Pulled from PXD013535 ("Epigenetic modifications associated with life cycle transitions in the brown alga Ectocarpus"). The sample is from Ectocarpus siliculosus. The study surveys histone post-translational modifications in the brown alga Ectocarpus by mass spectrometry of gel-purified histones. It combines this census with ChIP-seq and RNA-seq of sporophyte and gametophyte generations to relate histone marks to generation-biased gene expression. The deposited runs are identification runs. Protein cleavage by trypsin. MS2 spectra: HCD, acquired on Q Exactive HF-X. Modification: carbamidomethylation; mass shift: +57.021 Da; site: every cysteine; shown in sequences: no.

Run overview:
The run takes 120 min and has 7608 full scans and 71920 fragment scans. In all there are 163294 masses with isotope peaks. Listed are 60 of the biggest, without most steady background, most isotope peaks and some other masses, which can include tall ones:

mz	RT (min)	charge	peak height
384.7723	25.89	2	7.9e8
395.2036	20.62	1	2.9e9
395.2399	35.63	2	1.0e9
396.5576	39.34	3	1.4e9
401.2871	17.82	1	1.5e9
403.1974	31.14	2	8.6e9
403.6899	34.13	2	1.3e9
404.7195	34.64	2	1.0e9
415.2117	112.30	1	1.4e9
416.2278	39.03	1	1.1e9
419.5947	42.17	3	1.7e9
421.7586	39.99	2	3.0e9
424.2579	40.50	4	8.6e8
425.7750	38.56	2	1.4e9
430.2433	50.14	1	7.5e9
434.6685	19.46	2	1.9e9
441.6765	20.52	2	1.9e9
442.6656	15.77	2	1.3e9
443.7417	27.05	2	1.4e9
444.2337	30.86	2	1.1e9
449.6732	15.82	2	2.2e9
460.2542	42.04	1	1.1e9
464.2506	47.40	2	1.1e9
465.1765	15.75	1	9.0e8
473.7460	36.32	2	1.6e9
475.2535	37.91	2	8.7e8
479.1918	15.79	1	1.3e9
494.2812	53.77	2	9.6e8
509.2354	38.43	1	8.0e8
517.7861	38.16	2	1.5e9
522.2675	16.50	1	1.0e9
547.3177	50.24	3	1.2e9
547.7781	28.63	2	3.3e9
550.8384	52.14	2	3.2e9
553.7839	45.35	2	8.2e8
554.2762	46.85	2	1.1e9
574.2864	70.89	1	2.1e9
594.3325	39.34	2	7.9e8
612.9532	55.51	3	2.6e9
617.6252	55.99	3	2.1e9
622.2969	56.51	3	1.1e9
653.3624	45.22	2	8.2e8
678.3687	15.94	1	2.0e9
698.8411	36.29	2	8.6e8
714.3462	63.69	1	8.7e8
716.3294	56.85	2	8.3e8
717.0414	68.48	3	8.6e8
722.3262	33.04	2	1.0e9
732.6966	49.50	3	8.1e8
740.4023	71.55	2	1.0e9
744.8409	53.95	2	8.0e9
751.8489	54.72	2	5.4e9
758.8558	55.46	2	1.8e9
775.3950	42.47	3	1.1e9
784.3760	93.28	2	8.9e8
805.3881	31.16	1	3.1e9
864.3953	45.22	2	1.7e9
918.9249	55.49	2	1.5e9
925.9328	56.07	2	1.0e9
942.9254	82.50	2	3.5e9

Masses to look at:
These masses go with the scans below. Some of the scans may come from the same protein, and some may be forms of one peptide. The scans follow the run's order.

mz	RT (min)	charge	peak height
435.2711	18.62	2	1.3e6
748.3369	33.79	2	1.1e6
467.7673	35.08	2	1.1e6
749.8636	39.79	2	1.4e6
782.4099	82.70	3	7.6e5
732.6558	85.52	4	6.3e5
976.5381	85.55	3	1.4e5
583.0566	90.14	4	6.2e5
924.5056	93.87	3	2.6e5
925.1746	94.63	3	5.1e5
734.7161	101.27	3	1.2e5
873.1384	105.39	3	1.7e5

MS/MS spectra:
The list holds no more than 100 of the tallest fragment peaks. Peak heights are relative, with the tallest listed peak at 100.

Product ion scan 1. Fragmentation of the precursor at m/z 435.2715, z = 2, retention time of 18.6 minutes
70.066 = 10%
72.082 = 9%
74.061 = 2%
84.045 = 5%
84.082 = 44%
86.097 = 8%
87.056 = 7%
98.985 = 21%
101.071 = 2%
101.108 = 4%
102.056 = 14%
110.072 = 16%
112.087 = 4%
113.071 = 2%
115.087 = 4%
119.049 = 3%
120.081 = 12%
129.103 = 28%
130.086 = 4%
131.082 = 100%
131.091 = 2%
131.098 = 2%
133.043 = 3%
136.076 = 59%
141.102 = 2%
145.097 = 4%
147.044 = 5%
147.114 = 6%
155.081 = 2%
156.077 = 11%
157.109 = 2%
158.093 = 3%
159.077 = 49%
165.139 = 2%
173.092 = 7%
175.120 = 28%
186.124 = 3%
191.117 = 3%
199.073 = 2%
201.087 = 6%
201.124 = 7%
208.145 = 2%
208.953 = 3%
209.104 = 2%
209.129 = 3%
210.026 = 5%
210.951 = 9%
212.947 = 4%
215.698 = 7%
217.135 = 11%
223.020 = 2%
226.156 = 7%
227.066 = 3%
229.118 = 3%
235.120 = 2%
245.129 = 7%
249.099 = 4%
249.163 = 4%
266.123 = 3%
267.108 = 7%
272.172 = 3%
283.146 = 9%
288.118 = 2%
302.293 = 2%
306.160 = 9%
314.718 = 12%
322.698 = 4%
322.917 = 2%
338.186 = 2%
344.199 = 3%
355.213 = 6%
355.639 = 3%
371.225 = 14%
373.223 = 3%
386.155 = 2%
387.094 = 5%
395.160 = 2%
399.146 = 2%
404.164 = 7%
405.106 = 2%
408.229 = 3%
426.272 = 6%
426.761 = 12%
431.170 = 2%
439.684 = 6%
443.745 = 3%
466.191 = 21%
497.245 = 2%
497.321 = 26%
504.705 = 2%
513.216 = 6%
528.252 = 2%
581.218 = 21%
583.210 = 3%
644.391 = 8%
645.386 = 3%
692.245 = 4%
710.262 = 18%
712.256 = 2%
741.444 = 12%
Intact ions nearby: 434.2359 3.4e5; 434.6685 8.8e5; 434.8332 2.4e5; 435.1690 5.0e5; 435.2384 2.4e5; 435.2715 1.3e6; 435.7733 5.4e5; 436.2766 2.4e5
Best match: KPFPKPR
Conf.: 98%
Source protein: Tic22-like (Esi_0371_0006, D7FZH1)
Labelled peaks:
* 175.120 = y1 +R
* 272.172 = y2 +P
* 497.321 = y4 +PK
* 249.163 = y4^2
* 644.391 = y5 +F
* 322.698 = y5^2
* 741.444 = y6 +P
* 371.225 = y6^2
* 226.156 = b2 +KP
* 373.223 = b3 +F
* 157.109 = y1-H2O
* 158.093 = y1-NH3
* 208.145 = b2-H2O
* 209.129 = b2-NH3
* 355.213 = b3-H2O
* 101.108 = a1
* 426.272 = p-H2O^2
* 426.761 = p-NH3^2
* 70.066 = Imm-P
* 84.082 = Imm-K-NH3
* 112.087 = Imm-R-NH3
* 120.081 = Imm-F

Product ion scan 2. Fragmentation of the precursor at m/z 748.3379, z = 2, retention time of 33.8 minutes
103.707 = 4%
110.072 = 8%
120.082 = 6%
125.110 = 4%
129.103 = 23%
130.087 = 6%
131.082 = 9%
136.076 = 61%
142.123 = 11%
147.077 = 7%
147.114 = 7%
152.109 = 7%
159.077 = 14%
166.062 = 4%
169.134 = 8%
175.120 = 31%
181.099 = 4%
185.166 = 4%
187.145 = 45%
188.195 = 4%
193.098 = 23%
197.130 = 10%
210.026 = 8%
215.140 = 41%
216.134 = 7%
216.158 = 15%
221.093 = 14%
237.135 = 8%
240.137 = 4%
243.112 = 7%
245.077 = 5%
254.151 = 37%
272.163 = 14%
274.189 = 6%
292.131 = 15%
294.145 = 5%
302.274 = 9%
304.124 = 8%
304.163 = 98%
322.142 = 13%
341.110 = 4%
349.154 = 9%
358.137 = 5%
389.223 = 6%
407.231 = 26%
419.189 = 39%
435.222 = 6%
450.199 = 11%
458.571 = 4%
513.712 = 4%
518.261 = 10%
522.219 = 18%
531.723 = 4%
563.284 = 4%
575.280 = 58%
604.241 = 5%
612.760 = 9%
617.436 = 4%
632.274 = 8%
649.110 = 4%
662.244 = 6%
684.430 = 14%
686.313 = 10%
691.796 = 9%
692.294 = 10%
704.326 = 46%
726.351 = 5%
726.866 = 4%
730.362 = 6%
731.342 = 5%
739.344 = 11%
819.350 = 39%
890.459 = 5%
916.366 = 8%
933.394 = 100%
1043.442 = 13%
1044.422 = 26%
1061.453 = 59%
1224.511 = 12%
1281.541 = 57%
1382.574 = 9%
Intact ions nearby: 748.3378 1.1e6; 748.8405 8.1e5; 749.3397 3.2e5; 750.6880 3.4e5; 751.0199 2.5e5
Best match: LTGYQNDEGVDER
Conf.: 99%
Source protein: Tic22-like (Esi_0371_0006, D7FZH1)
Labelled peaks:
* 175.120 = y1 +R
* 304.163 = y2 +E
* 419.189 = y3 +D
* 518.261 = y4 +V
* 575.280 = y5 +G
* 704.326 = y6 +E
* 819.350 = y7 +D
* 933.394 = y8 +N
* 1061.453 = y9 +Q
* 1224.511 = y10 +Y
* 612.760 = y10^2
* 1281.541 = y11 +G
* 1382.574 = y12 +T
* 691.796 = y12^2
* 215.140 = b2 +LT
* 272.163 = b3 +G
* 435.222 = b4 +Y
* 563.284 = b5 +Q
* 686.313 = y6-H2O
* 916.366 = y8-NH3
* 1043.442 = y9-H2O
* 1044.422 = y9-NH3
* 522.219 = y9-H2O^2
* 632.274 = y11-H2O^2
* 197.130 = b2-H2O
* 254.151 = b3-H2O
* 187.145 = a2
* 407.231 = a4
* 131.082 = int TG-CO
* 159.077 = int TG
* 193.098 = int GY-CO
* 221.093 = int GY
* 243.112 = int QN
* 245.077 = int DE
* 292.131 = int YQ
* 322.142 = int TGY
* 349.154 = int GYQ
* 358.137 = int QND
* 450.199 = int TGYQ
* 136.076 = Imm-Y
* 692.294 = y12^2 M+1

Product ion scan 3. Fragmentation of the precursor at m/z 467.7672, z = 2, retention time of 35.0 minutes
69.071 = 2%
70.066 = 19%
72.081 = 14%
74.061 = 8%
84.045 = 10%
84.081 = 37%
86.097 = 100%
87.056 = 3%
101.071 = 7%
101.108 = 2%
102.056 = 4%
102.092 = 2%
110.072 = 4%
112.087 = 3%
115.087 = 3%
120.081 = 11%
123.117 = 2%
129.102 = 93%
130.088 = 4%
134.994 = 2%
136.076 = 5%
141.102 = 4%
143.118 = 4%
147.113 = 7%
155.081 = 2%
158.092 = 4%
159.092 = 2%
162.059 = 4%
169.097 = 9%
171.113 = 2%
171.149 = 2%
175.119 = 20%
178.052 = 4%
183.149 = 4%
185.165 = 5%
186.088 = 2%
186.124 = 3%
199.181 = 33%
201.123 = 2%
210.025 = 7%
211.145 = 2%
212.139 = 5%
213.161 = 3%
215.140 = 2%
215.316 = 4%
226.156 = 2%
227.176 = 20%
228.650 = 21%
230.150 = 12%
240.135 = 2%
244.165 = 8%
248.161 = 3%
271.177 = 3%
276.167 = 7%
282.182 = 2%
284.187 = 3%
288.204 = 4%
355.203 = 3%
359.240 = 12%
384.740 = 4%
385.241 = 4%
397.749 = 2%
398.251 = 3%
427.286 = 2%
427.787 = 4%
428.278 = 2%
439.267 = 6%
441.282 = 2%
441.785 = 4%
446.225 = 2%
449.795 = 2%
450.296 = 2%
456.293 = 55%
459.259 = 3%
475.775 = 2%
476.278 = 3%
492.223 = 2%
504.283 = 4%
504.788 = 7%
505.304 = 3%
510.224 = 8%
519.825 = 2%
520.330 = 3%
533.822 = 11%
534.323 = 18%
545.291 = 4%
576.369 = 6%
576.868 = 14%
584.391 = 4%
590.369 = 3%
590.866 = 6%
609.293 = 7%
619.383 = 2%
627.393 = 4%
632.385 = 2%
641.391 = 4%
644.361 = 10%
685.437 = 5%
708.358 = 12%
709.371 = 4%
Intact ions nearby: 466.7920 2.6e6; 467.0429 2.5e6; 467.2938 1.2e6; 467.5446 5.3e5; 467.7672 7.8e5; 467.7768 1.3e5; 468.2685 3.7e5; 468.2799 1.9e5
Best match: ILVVSM[Oxidation]EK
Conf.: 95%
Source protein: Tic22-like (Esi_0371_0006, D7FZH1)
Labelled peaks:
* 147.113 = y1 +K
* 510.224 = y4 +SM[Oxidation]E
* 609.293 = y5 +V
* 708.358 = y6 +V
* 227.176 = b2 +IL
* 129.102 = y1-H2O
* 130.088 = y1-NH3
* 446.225 = y4-CH4SO
* 545.291 = y5-CH4SO
* 644.361 = y6-CH4SO
* 199.181 = a2
* 459.259 = p-NH3^2
* 72.081 = Imm-V
* 84.045 = Imm-E-H2O
* 84.081 = Imm-K-NH3
* 86.097 = Imm-L/I
* 101.108 = Imm-K
* 102.056 = Imm-E

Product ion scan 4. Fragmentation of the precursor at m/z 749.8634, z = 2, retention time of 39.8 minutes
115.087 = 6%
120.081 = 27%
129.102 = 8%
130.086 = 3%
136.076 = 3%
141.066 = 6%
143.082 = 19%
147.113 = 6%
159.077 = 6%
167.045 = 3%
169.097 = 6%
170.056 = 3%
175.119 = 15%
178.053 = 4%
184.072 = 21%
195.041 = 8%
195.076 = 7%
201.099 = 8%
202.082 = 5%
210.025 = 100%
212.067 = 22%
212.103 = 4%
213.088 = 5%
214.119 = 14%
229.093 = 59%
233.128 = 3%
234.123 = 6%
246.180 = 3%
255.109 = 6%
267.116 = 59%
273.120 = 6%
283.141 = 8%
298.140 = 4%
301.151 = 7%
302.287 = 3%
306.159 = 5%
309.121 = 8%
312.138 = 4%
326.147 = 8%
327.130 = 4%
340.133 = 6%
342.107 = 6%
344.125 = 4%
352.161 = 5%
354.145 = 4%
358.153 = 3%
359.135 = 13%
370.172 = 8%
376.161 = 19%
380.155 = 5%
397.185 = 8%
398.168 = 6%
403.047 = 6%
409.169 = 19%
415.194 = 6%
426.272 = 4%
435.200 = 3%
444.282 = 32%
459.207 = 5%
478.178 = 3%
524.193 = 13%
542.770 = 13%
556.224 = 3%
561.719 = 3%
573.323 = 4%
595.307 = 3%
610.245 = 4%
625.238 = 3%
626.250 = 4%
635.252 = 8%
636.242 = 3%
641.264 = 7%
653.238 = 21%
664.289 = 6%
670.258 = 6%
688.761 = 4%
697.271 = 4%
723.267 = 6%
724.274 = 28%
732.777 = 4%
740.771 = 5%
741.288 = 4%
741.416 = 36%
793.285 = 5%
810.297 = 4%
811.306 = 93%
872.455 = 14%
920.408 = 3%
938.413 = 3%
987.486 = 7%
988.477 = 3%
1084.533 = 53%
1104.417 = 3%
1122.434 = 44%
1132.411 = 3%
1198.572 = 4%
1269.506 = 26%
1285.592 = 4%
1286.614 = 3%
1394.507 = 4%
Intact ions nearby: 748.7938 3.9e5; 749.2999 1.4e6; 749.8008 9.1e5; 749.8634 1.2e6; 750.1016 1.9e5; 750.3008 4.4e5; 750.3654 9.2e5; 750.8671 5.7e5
Best match: AAASNPDMPAEPTVK
Conf.: 99%
Source protein: Tic22-like (Esi_0371_0006, D7FZH1)
Labelled peaks:
* 147.113 = y1 +K
* 246.180 = y2 +V
* 444.282 = y4 +PT
* 573.323 = y5 +E
* 741.416 = y7 +PA
* 872.455 = y8 +M
* 987.486 = y9 +D
* 1084.533 = y10 +P
* 542.770 = y10^2
* 1198.572 = y11 +N
* 143.082 = b2 +AA
* 214.119 = b3 +A
* 301.151 = b4 +S
* 415.194 = b5 +N
* 129.102 = y1-H2O
* 130.086 = y1-NH3
* 426.272 = y4-H2O
* 283.141 = b4-H2O
* 397.185 = b5-H2O
* 398.168 = b5-NH3
* 610.245 = b7-NH3
* 741.288 = b8-NH3
* 115.087 = a2
* 255.109 = int ASN-H2O
* 273.120 = int ASN
* 298.140 = int PAE
* 327.130 = int NPD
* 344.125 = int PDM
* 370.172 = int ASNP
* 595.307 = int PAEPTV
* 641.264 = int PDMPAE

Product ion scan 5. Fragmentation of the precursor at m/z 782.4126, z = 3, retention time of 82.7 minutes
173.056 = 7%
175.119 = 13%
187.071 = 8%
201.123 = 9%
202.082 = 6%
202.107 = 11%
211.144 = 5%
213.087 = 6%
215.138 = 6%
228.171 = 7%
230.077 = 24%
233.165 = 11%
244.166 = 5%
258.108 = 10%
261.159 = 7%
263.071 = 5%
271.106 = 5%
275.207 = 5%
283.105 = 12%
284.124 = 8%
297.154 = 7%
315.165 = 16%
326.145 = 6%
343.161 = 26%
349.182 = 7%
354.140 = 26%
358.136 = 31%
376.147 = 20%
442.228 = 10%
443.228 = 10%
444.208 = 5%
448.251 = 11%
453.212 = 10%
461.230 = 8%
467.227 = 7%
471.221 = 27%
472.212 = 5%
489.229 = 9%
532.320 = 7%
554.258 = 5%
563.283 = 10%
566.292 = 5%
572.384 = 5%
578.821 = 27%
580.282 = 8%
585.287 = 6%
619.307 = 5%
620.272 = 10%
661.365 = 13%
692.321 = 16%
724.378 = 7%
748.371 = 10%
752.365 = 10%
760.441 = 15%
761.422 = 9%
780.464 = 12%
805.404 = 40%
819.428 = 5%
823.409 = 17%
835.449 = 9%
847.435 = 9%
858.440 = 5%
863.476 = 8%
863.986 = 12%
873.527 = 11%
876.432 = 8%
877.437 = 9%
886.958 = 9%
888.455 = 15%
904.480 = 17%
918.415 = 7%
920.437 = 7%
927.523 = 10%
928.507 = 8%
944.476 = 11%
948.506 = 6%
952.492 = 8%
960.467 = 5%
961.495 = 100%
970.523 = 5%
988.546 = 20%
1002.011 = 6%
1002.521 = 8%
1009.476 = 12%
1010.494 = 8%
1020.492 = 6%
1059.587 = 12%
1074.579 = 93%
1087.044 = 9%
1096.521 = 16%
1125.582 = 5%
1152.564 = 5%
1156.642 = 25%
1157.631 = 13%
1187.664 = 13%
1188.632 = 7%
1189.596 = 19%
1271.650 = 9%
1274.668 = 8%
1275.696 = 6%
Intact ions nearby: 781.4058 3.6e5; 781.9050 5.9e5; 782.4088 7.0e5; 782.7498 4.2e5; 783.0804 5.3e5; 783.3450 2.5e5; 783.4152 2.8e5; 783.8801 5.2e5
Best match: DGGLVKPLFM[Oxidation]DPADLVEAWKK
Conf.: 99%
Source protein: Tic22-like (Esi_0371_0006, D7FZH1)
Labelled peaks:
* 275.207 = y2 +KK
* 532.320 = y4 +AW
* 661.365 = y5 +E
* 760.441 = y6 +V
* 873.527 = y7 +L
* 988.546 = y8 +D
* 1059.587 = y9 +A
* 1156.642 = y10 +P
* 578.821 = y10^2
* 1271.650 = y11 +D
* 888.455 = y15^2
* 952.492 = y16^2 +K
* 173.056 = b2 +DG
* 230.077 = b3 +G
* 343.161 = b4 +L
* 442.228 = b5 +V
* 780.464 = b8 +KPL
* 927.523 = b9 +F
* 1074.579 = b10 +M[Oxidation]
* 1189.596 = b11 +D
* 970.523 = y8-H2O
* 202.082 = a3
* 315.165 = a4
* 284.124 = int DPA
* 620.272 = int PLFM[Oxidation]D

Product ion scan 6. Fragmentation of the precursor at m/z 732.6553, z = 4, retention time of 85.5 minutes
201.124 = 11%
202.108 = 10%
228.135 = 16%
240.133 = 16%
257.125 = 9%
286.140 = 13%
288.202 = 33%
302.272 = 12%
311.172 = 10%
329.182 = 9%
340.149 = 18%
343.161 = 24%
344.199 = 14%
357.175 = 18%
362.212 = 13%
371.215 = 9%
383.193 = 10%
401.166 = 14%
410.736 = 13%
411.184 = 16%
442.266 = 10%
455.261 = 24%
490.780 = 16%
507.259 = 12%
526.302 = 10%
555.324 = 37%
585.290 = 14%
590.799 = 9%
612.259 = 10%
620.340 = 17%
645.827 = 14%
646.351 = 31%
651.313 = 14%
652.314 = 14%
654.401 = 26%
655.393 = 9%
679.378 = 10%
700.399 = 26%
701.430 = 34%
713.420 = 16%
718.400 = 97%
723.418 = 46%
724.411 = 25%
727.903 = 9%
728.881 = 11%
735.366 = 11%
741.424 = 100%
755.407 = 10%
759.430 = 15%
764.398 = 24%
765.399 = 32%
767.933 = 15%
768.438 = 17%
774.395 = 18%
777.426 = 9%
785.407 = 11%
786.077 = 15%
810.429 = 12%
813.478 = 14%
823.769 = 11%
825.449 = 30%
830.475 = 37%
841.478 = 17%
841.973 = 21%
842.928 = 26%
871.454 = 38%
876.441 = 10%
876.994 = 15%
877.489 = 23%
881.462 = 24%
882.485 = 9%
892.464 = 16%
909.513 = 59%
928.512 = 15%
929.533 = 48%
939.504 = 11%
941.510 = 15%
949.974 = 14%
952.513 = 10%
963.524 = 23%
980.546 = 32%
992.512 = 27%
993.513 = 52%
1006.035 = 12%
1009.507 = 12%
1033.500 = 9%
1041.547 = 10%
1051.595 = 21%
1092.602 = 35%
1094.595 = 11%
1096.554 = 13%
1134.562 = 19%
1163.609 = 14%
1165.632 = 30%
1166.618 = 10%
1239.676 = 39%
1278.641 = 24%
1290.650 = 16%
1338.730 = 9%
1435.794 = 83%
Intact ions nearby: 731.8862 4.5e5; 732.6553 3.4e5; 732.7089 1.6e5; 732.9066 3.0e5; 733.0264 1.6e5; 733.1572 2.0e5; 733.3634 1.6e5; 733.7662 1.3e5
Best match: RLGLDVSPAAANIDVPVFYVEGLEVKR
Conf.: 99%
Source protein: Tic22-like (Esi_0371_0006, D7FZH1)
Labelled peaks:
* 701.430 = y6
* 830.475 = y7 +E
* 929.533 = y8 +V
* 1092.602 = y9 +Y
* 1239.676 = y10 +F
* 620.340 = y10^2
* 1338.730 = y11 +V
* 1435.794 = y12 +P
* 718.400 = y12^2
* 767.933 = y13^2 +V
* 825.449 = y14^2 +D
* 555.324 = b5
* 654.401 = b6 +V
* 741.424 = b7 +S
* 371.215 = b7^2
* 909.513 = b9 +PA
* 455.261 = b9^2
* 980.546 = b10 +A
* 490.780 = b10^2
* 1051.595 = b11 +A
* 526.302 = b11^2
* 1165.632 = b12 +N
* 759.430 = y13-NH3^2
* 723.418 = b7-H2O
* 362.212 = b7-H2O^2
* 410.736 = b8-H2O^2
* 963.524 = b10-NH3
* 228.135 = int NI
* 240.133 = int PAA
* 257.125 = int AAN
* 286.140 = int GLD
* 311.172 = int PAAA
* 343.161 = int NID
* 344.199 = int PVF
* 507.259 = int PVFY
* 735.366 = int PVFYVE
* 768.438 = y13^2 M+1
Probably mixed in: LADGLDIIM[Oxidation]SLER [z=2] - b4 357.175, b6 585.290, y5 651.313, y6 764.398, y8 992.512

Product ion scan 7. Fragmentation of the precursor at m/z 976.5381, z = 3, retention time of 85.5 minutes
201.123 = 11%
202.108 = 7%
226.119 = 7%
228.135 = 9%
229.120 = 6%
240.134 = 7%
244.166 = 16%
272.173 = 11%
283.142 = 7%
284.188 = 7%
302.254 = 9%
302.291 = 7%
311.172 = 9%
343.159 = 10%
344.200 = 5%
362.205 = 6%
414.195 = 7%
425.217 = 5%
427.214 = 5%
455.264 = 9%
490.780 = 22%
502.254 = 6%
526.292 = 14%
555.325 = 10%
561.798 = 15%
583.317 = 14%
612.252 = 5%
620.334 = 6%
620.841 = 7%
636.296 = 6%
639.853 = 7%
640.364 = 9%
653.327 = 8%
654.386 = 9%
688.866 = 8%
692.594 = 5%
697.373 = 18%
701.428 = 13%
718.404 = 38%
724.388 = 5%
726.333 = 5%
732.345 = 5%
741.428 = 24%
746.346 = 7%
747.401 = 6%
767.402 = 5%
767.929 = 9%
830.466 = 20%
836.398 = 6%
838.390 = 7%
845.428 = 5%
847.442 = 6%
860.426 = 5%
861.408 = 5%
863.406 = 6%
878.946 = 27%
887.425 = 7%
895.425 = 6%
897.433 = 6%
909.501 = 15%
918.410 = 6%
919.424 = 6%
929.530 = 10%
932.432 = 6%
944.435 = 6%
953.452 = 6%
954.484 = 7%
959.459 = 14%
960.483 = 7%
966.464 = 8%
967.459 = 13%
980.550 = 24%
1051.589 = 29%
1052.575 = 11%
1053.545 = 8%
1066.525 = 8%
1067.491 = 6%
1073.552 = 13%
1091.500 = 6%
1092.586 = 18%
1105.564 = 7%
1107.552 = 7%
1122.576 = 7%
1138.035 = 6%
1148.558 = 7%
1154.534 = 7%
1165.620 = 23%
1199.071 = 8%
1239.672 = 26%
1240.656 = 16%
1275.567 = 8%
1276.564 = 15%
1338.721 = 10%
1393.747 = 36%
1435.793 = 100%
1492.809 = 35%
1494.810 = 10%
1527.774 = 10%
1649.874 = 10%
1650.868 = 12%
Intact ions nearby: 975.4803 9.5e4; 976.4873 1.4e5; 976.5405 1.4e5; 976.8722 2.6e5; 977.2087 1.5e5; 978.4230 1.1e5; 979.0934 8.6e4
The same neutral mass as scan 6, at another charge and at about the same time. Recurring here: scan 6's y8, y9, y10, y10^2, y11, y12, y12^2 and y13^2.
Best match: RLGLDVSPAAANIDVPVFYVEGLEVKR
Conf.: 99%
Source protein: Tic22-like (Esi_0371_0006, D7FZH1)
Labelled peaks:
* 701.428 = y6
* 830.466 = y7 +E
* 929.530 = y8 +V
* 1092.586 = y9 +Y
* 1239.672 = y10 +F
* 620.334 = y10^2
* 1338.721 = y11 +V
* 1435.793 = y12 +P
* 718.404 = y12^2
* 767.929 = y13^2 +V
* 1649.874 = y14 +D
* 555.325 = b5
* 654.386 = b6 +V
* 741.428 = b7 +S
* 909.501 = b9 +PA
* 455.264 = b9^2
* 980.550 = b10 +A
* 490.780 = b10^2
* 1051.589 = b11 +A
* 526.292 = b11^2
* 1165.620 = b12 +N
* 583.317 = b12^2
* 639.853 = b13^2 +I
* 1393.747 = b14 +D
* 697.373 = b14^2
* 1492.809 = b15 +V
* 724.388 = b7-NH3
* 362.205 = b7-H2O^2
* 688.866 = b14-NH3^2
* 1105.564 = b21-NH3^2
* 228.135 = int NI
* 240.134 = int PAA
* 311.172 = int PAAA
* 343.159 = int NID
* 414.195 = int ANID
* 620.841 = y10^2 M+1
* 1650.868 = y14 M+1

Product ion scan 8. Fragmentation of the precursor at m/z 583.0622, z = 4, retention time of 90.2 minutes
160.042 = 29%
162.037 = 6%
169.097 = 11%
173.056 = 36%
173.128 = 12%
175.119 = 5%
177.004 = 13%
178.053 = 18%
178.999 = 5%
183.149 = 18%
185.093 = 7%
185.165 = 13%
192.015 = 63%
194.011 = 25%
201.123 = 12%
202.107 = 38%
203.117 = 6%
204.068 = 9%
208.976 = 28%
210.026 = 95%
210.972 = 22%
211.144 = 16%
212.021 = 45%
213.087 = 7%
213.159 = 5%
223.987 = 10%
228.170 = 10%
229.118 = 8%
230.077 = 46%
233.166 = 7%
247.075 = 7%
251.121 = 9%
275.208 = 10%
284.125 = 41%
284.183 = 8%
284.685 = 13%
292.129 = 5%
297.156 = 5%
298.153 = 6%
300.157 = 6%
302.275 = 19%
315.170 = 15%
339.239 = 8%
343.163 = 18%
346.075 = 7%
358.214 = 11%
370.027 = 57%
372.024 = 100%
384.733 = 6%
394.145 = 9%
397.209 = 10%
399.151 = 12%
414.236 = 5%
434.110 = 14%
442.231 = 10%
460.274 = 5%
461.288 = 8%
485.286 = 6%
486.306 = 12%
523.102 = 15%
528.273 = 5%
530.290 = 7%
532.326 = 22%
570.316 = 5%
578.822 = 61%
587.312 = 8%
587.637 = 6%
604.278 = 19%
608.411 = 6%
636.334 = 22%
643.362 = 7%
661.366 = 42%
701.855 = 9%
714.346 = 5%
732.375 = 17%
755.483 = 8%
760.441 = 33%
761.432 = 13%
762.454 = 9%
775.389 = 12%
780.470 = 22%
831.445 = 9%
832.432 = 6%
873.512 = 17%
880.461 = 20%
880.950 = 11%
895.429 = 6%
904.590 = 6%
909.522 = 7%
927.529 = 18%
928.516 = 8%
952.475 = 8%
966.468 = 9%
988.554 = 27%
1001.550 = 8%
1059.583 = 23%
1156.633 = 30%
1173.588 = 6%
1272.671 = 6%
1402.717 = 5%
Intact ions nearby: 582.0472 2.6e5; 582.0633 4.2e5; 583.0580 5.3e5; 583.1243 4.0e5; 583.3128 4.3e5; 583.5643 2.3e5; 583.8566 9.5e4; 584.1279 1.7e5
Against scan 5, the neutral mass is about 16.00 Da lighter. Recurring here: scan 5's y4, y5, y6, y7, y8, y9, y10 and y10^2. Shifted by that mass, divided by the ion's charge: that scan's b11 to 1173.588, y15^2 to 880.461.
Best match: DGGLVKPLFMDPADLVEAWKK
Conf.: 99%
Source protein: Tic22-like (Esi_0371_0006, D7FZH1)
Labelled peaks:
* 275.208 = y2 +KK
* 461.288 = y3 +W
* 532.326 = y4 +A
* 661.366 = y5 +E
* 760.441 = y6 +V
* 873.512 = y7 +L
* 988.554 = y8 +D
* 1059.583 = y9 +A
* 530.290 = y9^2
* 1156.633 = y10 +P
* 578.822 = y10^2
* 636.334 = y11^2 +D
* 1402.717 = y12 +M
* 701.855 = y12^2
* 775.389 = y13^2 +F
* 880.461 = y15^2 +PL
* 173.056 = b2 +DG
* 230.077 = b3 +G
* 343.163 = b4 +L
* 442.231 = b5 +V
* 570.316 = b6 +K
* 780.470 = b8 +PL
* 927.529 = b9 +F
* 1173.588 = b11 +MD
* 587.312 = b11^2
* 643.362 = y5-H2O
* 762.454 = b8-H2O
* 909.522 = b9-H2O
* 414.236 = a5
* 284.125 = int DPA
* 300.157 = int ADL
* 339.239 = int KPL
* 358.214 = int PLF
* 394.145 = int FMD
* 397.209 = int PADL
* 399.151 = int DPAD
* 486.306 = int KPLF
* 604.278 = int PLFMD

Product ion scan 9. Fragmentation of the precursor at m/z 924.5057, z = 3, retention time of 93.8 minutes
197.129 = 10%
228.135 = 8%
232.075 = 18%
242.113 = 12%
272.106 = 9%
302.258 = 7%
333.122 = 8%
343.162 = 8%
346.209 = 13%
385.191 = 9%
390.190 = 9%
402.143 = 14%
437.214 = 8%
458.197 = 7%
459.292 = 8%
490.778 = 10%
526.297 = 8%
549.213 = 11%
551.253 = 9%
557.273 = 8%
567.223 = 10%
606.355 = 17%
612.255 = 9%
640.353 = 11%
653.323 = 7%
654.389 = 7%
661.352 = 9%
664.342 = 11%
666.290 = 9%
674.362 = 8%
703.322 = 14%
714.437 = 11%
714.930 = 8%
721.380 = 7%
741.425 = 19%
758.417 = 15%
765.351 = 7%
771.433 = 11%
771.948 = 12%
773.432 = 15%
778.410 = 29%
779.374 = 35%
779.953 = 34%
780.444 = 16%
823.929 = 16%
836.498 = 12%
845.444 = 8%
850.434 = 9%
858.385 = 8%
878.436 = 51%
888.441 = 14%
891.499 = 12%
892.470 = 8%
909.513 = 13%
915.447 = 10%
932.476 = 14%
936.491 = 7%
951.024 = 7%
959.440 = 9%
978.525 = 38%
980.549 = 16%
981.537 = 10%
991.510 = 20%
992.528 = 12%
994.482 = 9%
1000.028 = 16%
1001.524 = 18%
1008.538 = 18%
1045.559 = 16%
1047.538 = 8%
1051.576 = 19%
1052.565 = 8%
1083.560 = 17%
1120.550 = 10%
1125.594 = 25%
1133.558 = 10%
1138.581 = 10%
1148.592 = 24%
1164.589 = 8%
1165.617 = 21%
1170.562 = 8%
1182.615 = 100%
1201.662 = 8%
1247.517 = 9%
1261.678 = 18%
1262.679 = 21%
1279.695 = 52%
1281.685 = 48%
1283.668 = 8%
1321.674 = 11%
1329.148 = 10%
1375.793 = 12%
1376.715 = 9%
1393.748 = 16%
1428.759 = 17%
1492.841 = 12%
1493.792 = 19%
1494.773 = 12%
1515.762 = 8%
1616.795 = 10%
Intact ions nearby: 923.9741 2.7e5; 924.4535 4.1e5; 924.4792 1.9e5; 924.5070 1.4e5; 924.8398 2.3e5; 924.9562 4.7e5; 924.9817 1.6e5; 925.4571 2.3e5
Compared with scan 6, the neutral mass is about 156.10 Da lighter. The peaks in common include scan 6's b6, b7, b9, b10, b10^2, b11, b11^2 and b12. Shifted by that mass: scan 6's y7 to 674.362 (y6 here), y8 to 773.432 (y7 here), y9 to 936.491 (y8 here), y10 to 1083.560 (y9 here), y12 to 1279.695 (y11 here).
Best match: RLGLDVSPAAANIDVPVFYVEGLEVK
Conf.: 99%
Source protein: Tic22-like (Esi_0371_0006, D7FZH1)
Labelled peaks:
* 674.362 = y6
* 773.432 = y7 +V
* 936.491 = y8 +Y
* 1083.560 = y9 +F
* 1279.695 = y11 +PV
* 640.353 = y11^2
* 1493.792 = y13 +DV
* 654.389 = b6
* 741.425 = b7 +S
* 909.513 = b9 +PA
* 980.549 = b10 +A
* 490.778 = b10^2
* 1051.576 = b11 +A
* 526.297 = b11^2
* 1165.617 = b12 +N
* 1393.748 = b14 +ID
* 1492.841 = b15 +V
* 1000.028 = b19^2
* 1262.679 = y11-NH3
* 891.499 = b9-H2O
* 1148.592 = b12-NH3
* 1261.678 = b13-NH3
* 1376.715 = b14-NH3
* 991.510 = b19-NH3^2
* 343.162 = int NID
Probably mixed in: ACTSFVGFSIGDFLAQK [z=2] - b2 232.075, b3 333.122, y3 346.209, y4 459.292, b5 567.223, y5 606.355, b6 666.290, y6 721.380, y7 778.410, y9 978.525, y10 1125.594, y11 1182.615, y12 1281.685

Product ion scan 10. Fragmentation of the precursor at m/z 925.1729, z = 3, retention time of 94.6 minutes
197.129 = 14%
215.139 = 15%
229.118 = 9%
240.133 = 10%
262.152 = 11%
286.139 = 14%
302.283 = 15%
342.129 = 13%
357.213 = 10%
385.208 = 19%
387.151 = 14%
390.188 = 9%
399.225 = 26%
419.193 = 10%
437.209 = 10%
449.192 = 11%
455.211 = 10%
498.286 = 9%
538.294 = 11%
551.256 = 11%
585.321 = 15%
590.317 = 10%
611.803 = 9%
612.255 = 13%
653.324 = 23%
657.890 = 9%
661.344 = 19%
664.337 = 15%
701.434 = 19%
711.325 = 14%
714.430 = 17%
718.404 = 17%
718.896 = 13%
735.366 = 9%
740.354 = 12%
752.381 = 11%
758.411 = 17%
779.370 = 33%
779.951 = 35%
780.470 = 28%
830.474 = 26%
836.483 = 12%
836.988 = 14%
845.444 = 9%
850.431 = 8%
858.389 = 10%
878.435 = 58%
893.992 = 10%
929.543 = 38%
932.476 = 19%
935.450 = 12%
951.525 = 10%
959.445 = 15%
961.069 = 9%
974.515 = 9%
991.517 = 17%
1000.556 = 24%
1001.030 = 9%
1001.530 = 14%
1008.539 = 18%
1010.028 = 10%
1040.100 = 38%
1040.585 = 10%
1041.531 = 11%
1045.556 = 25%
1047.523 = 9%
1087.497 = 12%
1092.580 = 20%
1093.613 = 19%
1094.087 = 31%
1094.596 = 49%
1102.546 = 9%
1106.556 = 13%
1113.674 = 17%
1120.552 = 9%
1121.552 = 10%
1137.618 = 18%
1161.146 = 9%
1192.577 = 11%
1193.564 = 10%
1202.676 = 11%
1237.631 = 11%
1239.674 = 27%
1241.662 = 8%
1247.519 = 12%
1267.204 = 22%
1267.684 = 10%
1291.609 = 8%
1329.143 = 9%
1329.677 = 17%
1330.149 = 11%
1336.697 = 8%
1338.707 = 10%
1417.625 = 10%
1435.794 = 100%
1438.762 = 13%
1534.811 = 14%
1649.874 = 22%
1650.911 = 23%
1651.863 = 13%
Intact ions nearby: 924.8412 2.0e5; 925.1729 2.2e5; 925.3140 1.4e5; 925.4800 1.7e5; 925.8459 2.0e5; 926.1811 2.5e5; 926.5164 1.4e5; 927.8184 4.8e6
Best match: LGLDVSPAAANIDVPVFYVEGLEVKR picked at isotope +2
Conf.: 90%
Source protein: Tic22-like (Esi_0371_0006, D7FZH1)
Labelled peaks:
* 701.434 = y6
* 830.474 = y7 +E
* 929.543 = y8 +V
* 1239.674 = y10 +FY
* 1435.794 = y12 +PV
* 718.404 = y12^2
* 1649.874 = y14 +DV
* 974.515 = y17^2 +ANI
* 1045.556 = y19^2 +AA
* 1094.087 = y20^2 +P
* 1137.618 = y21^2 +S
* 399.225 = b4
* 498.286 = b5 +V
* 585.321 = b6 +S
* 1237.631 = b13
* 1336.697 = b14 +V
* 538.294 = y9-NH3^2
* 1001.030 = y18-H2O^2
* 1001.530 = y18-NH3^2
* 991.517 = b11-H2O
* 240.133 = int PAA
* 286.139 = int GLD
* 357.213 = int EVK
* 385.208 = int GLDV
* 735.366 = int PVFYVE
* 1094.596 = y20^2 M+1

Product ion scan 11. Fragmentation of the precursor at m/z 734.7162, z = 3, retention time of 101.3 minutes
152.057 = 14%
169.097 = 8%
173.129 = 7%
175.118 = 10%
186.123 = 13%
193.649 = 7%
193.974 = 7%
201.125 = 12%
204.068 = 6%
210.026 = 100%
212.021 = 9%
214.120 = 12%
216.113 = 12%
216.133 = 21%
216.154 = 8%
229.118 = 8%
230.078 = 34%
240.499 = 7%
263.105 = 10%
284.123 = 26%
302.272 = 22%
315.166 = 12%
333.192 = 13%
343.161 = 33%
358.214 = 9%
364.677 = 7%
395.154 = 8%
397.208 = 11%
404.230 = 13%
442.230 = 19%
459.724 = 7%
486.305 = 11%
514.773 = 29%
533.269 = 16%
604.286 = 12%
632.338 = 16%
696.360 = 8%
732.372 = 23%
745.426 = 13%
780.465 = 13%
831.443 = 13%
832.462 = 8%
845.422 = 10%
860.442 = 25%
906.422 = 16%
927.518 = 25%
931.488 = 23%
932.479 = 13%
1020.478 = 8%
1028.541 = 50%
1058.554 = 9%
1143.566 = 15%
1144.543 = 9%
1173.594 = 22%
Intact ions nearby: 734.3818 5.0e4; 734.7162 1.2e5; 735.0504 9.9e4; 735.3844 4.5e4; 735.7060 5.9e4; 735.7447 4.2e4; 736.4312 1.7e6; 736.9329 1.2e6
Best match: DGGLVKPLFMDPADLVEAWK picked at isotope +1
Conf.: 99%
Source protein: Tic22-like (Esi_0371_0006, D7FZH1)
Labelled peaks:
* 333.192 = y2 +WK
* 404.230 = y3 +A
* 533.269 = y4 +E
* 632.338 = y5 +V
* 745.426 = y6 +L
* 860.442 = y7 +D
* 931.488 = y8 +A
* 1028.541 = y9 +P
* 514.773 = y9^2
* 1143.566 = y10 +D
* 230.078 = b3 +DGG
* 343.161 = b4 +L
* 442.230 = b5 +V
* 780.465 = b8 +KPL
* 927.518 = b9 +F
* 1058.554 = b10 +M
* 1173.594 = b11 +D
* 315.166 = a4
* 169.097 = int PA
* 201.125 = int DL-CO
* 229.118 = int DL
* 284.123 = int DPA
* 358.214 = int PLF
* 397.208 = int PADL
* 486.305 = int KPLF

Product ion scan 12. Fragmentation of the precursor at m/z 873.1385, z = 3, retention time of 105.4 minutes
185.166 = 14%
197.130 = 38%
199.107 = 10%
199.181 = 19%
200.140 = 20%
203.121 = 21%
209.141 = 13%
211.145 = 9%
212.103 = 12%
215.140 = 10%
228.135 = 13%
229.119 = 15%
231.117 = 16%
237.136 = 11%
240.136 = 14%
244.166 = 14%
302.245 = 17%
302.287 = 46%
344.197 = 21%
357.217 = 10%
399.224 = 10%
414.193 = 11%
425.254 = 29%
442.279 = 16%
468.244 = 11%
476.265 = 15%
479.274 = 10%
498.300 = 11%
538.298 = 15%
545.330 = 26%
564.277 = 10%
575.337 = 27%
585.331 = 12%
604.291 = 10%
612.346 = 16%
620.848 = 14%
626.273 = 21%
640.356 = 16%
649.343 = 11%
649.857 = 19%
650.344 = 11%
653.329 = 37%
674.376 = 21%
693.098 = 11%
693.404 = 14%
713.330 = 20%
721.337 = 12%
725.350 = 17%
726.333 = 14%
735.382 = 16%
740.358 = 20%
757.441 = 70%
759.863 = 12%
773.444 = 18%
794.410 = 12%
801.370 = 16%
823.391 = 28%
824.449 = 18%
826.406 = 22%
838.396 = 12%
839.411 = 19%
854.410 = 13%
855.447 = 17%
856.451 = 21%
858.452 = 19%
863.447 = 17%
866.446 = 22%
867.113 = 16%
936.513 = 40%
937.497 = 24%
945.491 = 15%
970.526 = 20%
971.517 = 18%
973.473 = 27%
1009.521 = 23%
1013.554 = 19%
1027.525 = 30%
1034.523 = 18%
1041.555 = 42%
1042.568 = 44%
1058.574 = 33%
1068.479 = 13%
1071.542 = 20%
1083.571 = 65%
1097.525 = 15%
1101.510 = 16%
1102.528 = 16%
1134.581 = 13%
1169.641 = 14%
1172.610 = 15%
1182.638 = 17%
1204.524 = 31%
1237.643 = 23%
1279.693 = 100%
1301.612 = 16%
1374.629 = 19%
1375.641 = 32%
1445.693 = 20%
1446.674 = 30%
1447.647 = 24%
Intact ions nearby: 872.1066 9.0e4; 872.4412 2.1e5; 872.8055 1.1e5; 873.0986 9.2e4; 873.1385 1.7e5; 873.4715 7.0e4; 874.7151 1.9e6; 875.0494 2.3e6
Best match: LGLDVSPAAANIDVPVFYVEGLEVK picked at isotope +2
Conf.: 99%
Source protein: Tic22-like (Esi_0371_0006, D7FZH1)
Labelled peaks:
* 545.330 = y5
* 674.376 = y6 +E
* 773.444 = y7 +V
* 936.513 = y8 +Y
* 1083.571 = y9 +F
* 1182.638 = y10 +V
* 1279.693 = y11 +P
* 640.356 = y11^2
* 399.224 = b4
* 498.300 = b5 +V
* 585.331 = b6 +S
* 824.449 = b9 +PAA
* 1009.521 = b11 +AN
* 1237.643 = b13 +ID
* 357.217 = y3-H2O

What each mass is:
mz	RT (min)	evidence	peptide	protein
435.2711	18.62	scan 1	KPFPKPR	Tic22-like (D7FZH1)
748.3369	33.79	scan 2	LTGYQNDEGVDER	Tic22-like (D7FZH1)
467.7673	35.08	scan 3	ILVVSM[Oxidation]EK	Tic22-like (D7FZH1)
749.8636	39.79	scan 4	AAASNPDMPAEPTVK	Tic22-like (D7FZH1)
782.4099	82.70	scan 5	DGGLVKPLFM[Oxidation]DPADLVEAWKK	Tic22-like (D7FZH1)
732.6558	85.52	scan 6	RLGLDVSPAAANIDVPVFYVEGLEVKR	Tic22-like (D7FZH1)
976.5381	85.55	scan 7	RLGLDVSPAAANIDVPVFYVEGLEVKR	Tic22-like (D7FZH1)
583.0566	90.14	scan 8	DGGLVKPLFMDPADLVEAWKK	Tic22-like (D7FZH1)
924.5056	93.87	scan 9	RLGLDVSPAAANIDVPVFYVEGLEVK	Tic22-like (D7FZH1)
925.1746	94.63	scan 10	LGLDVSPAAANIDVPVFYVEGLEVKR picked at isotope +2	Tic22-like (D7FZH1)
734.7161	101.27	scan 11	DGGLVKPLFMDPADLVEAWK picked at isotope +1	Tic22-like (D7FZH1)
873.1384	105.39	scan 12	LGLDVSPAAANIDVPVFYVEGLEVK picked at isotope +2	Tic22-like (D7FZH1)

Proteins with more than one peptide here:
- Scans 1, 2, 3, 4, 5, 6, 7, 8, 9, 10, 11 and 12: 10 peptides of Tic22-like (Esi_0371_0006, D7FZH1). These scans cover residues 227-234, 245-257, 274-336 and 376-382 of its 389 residues.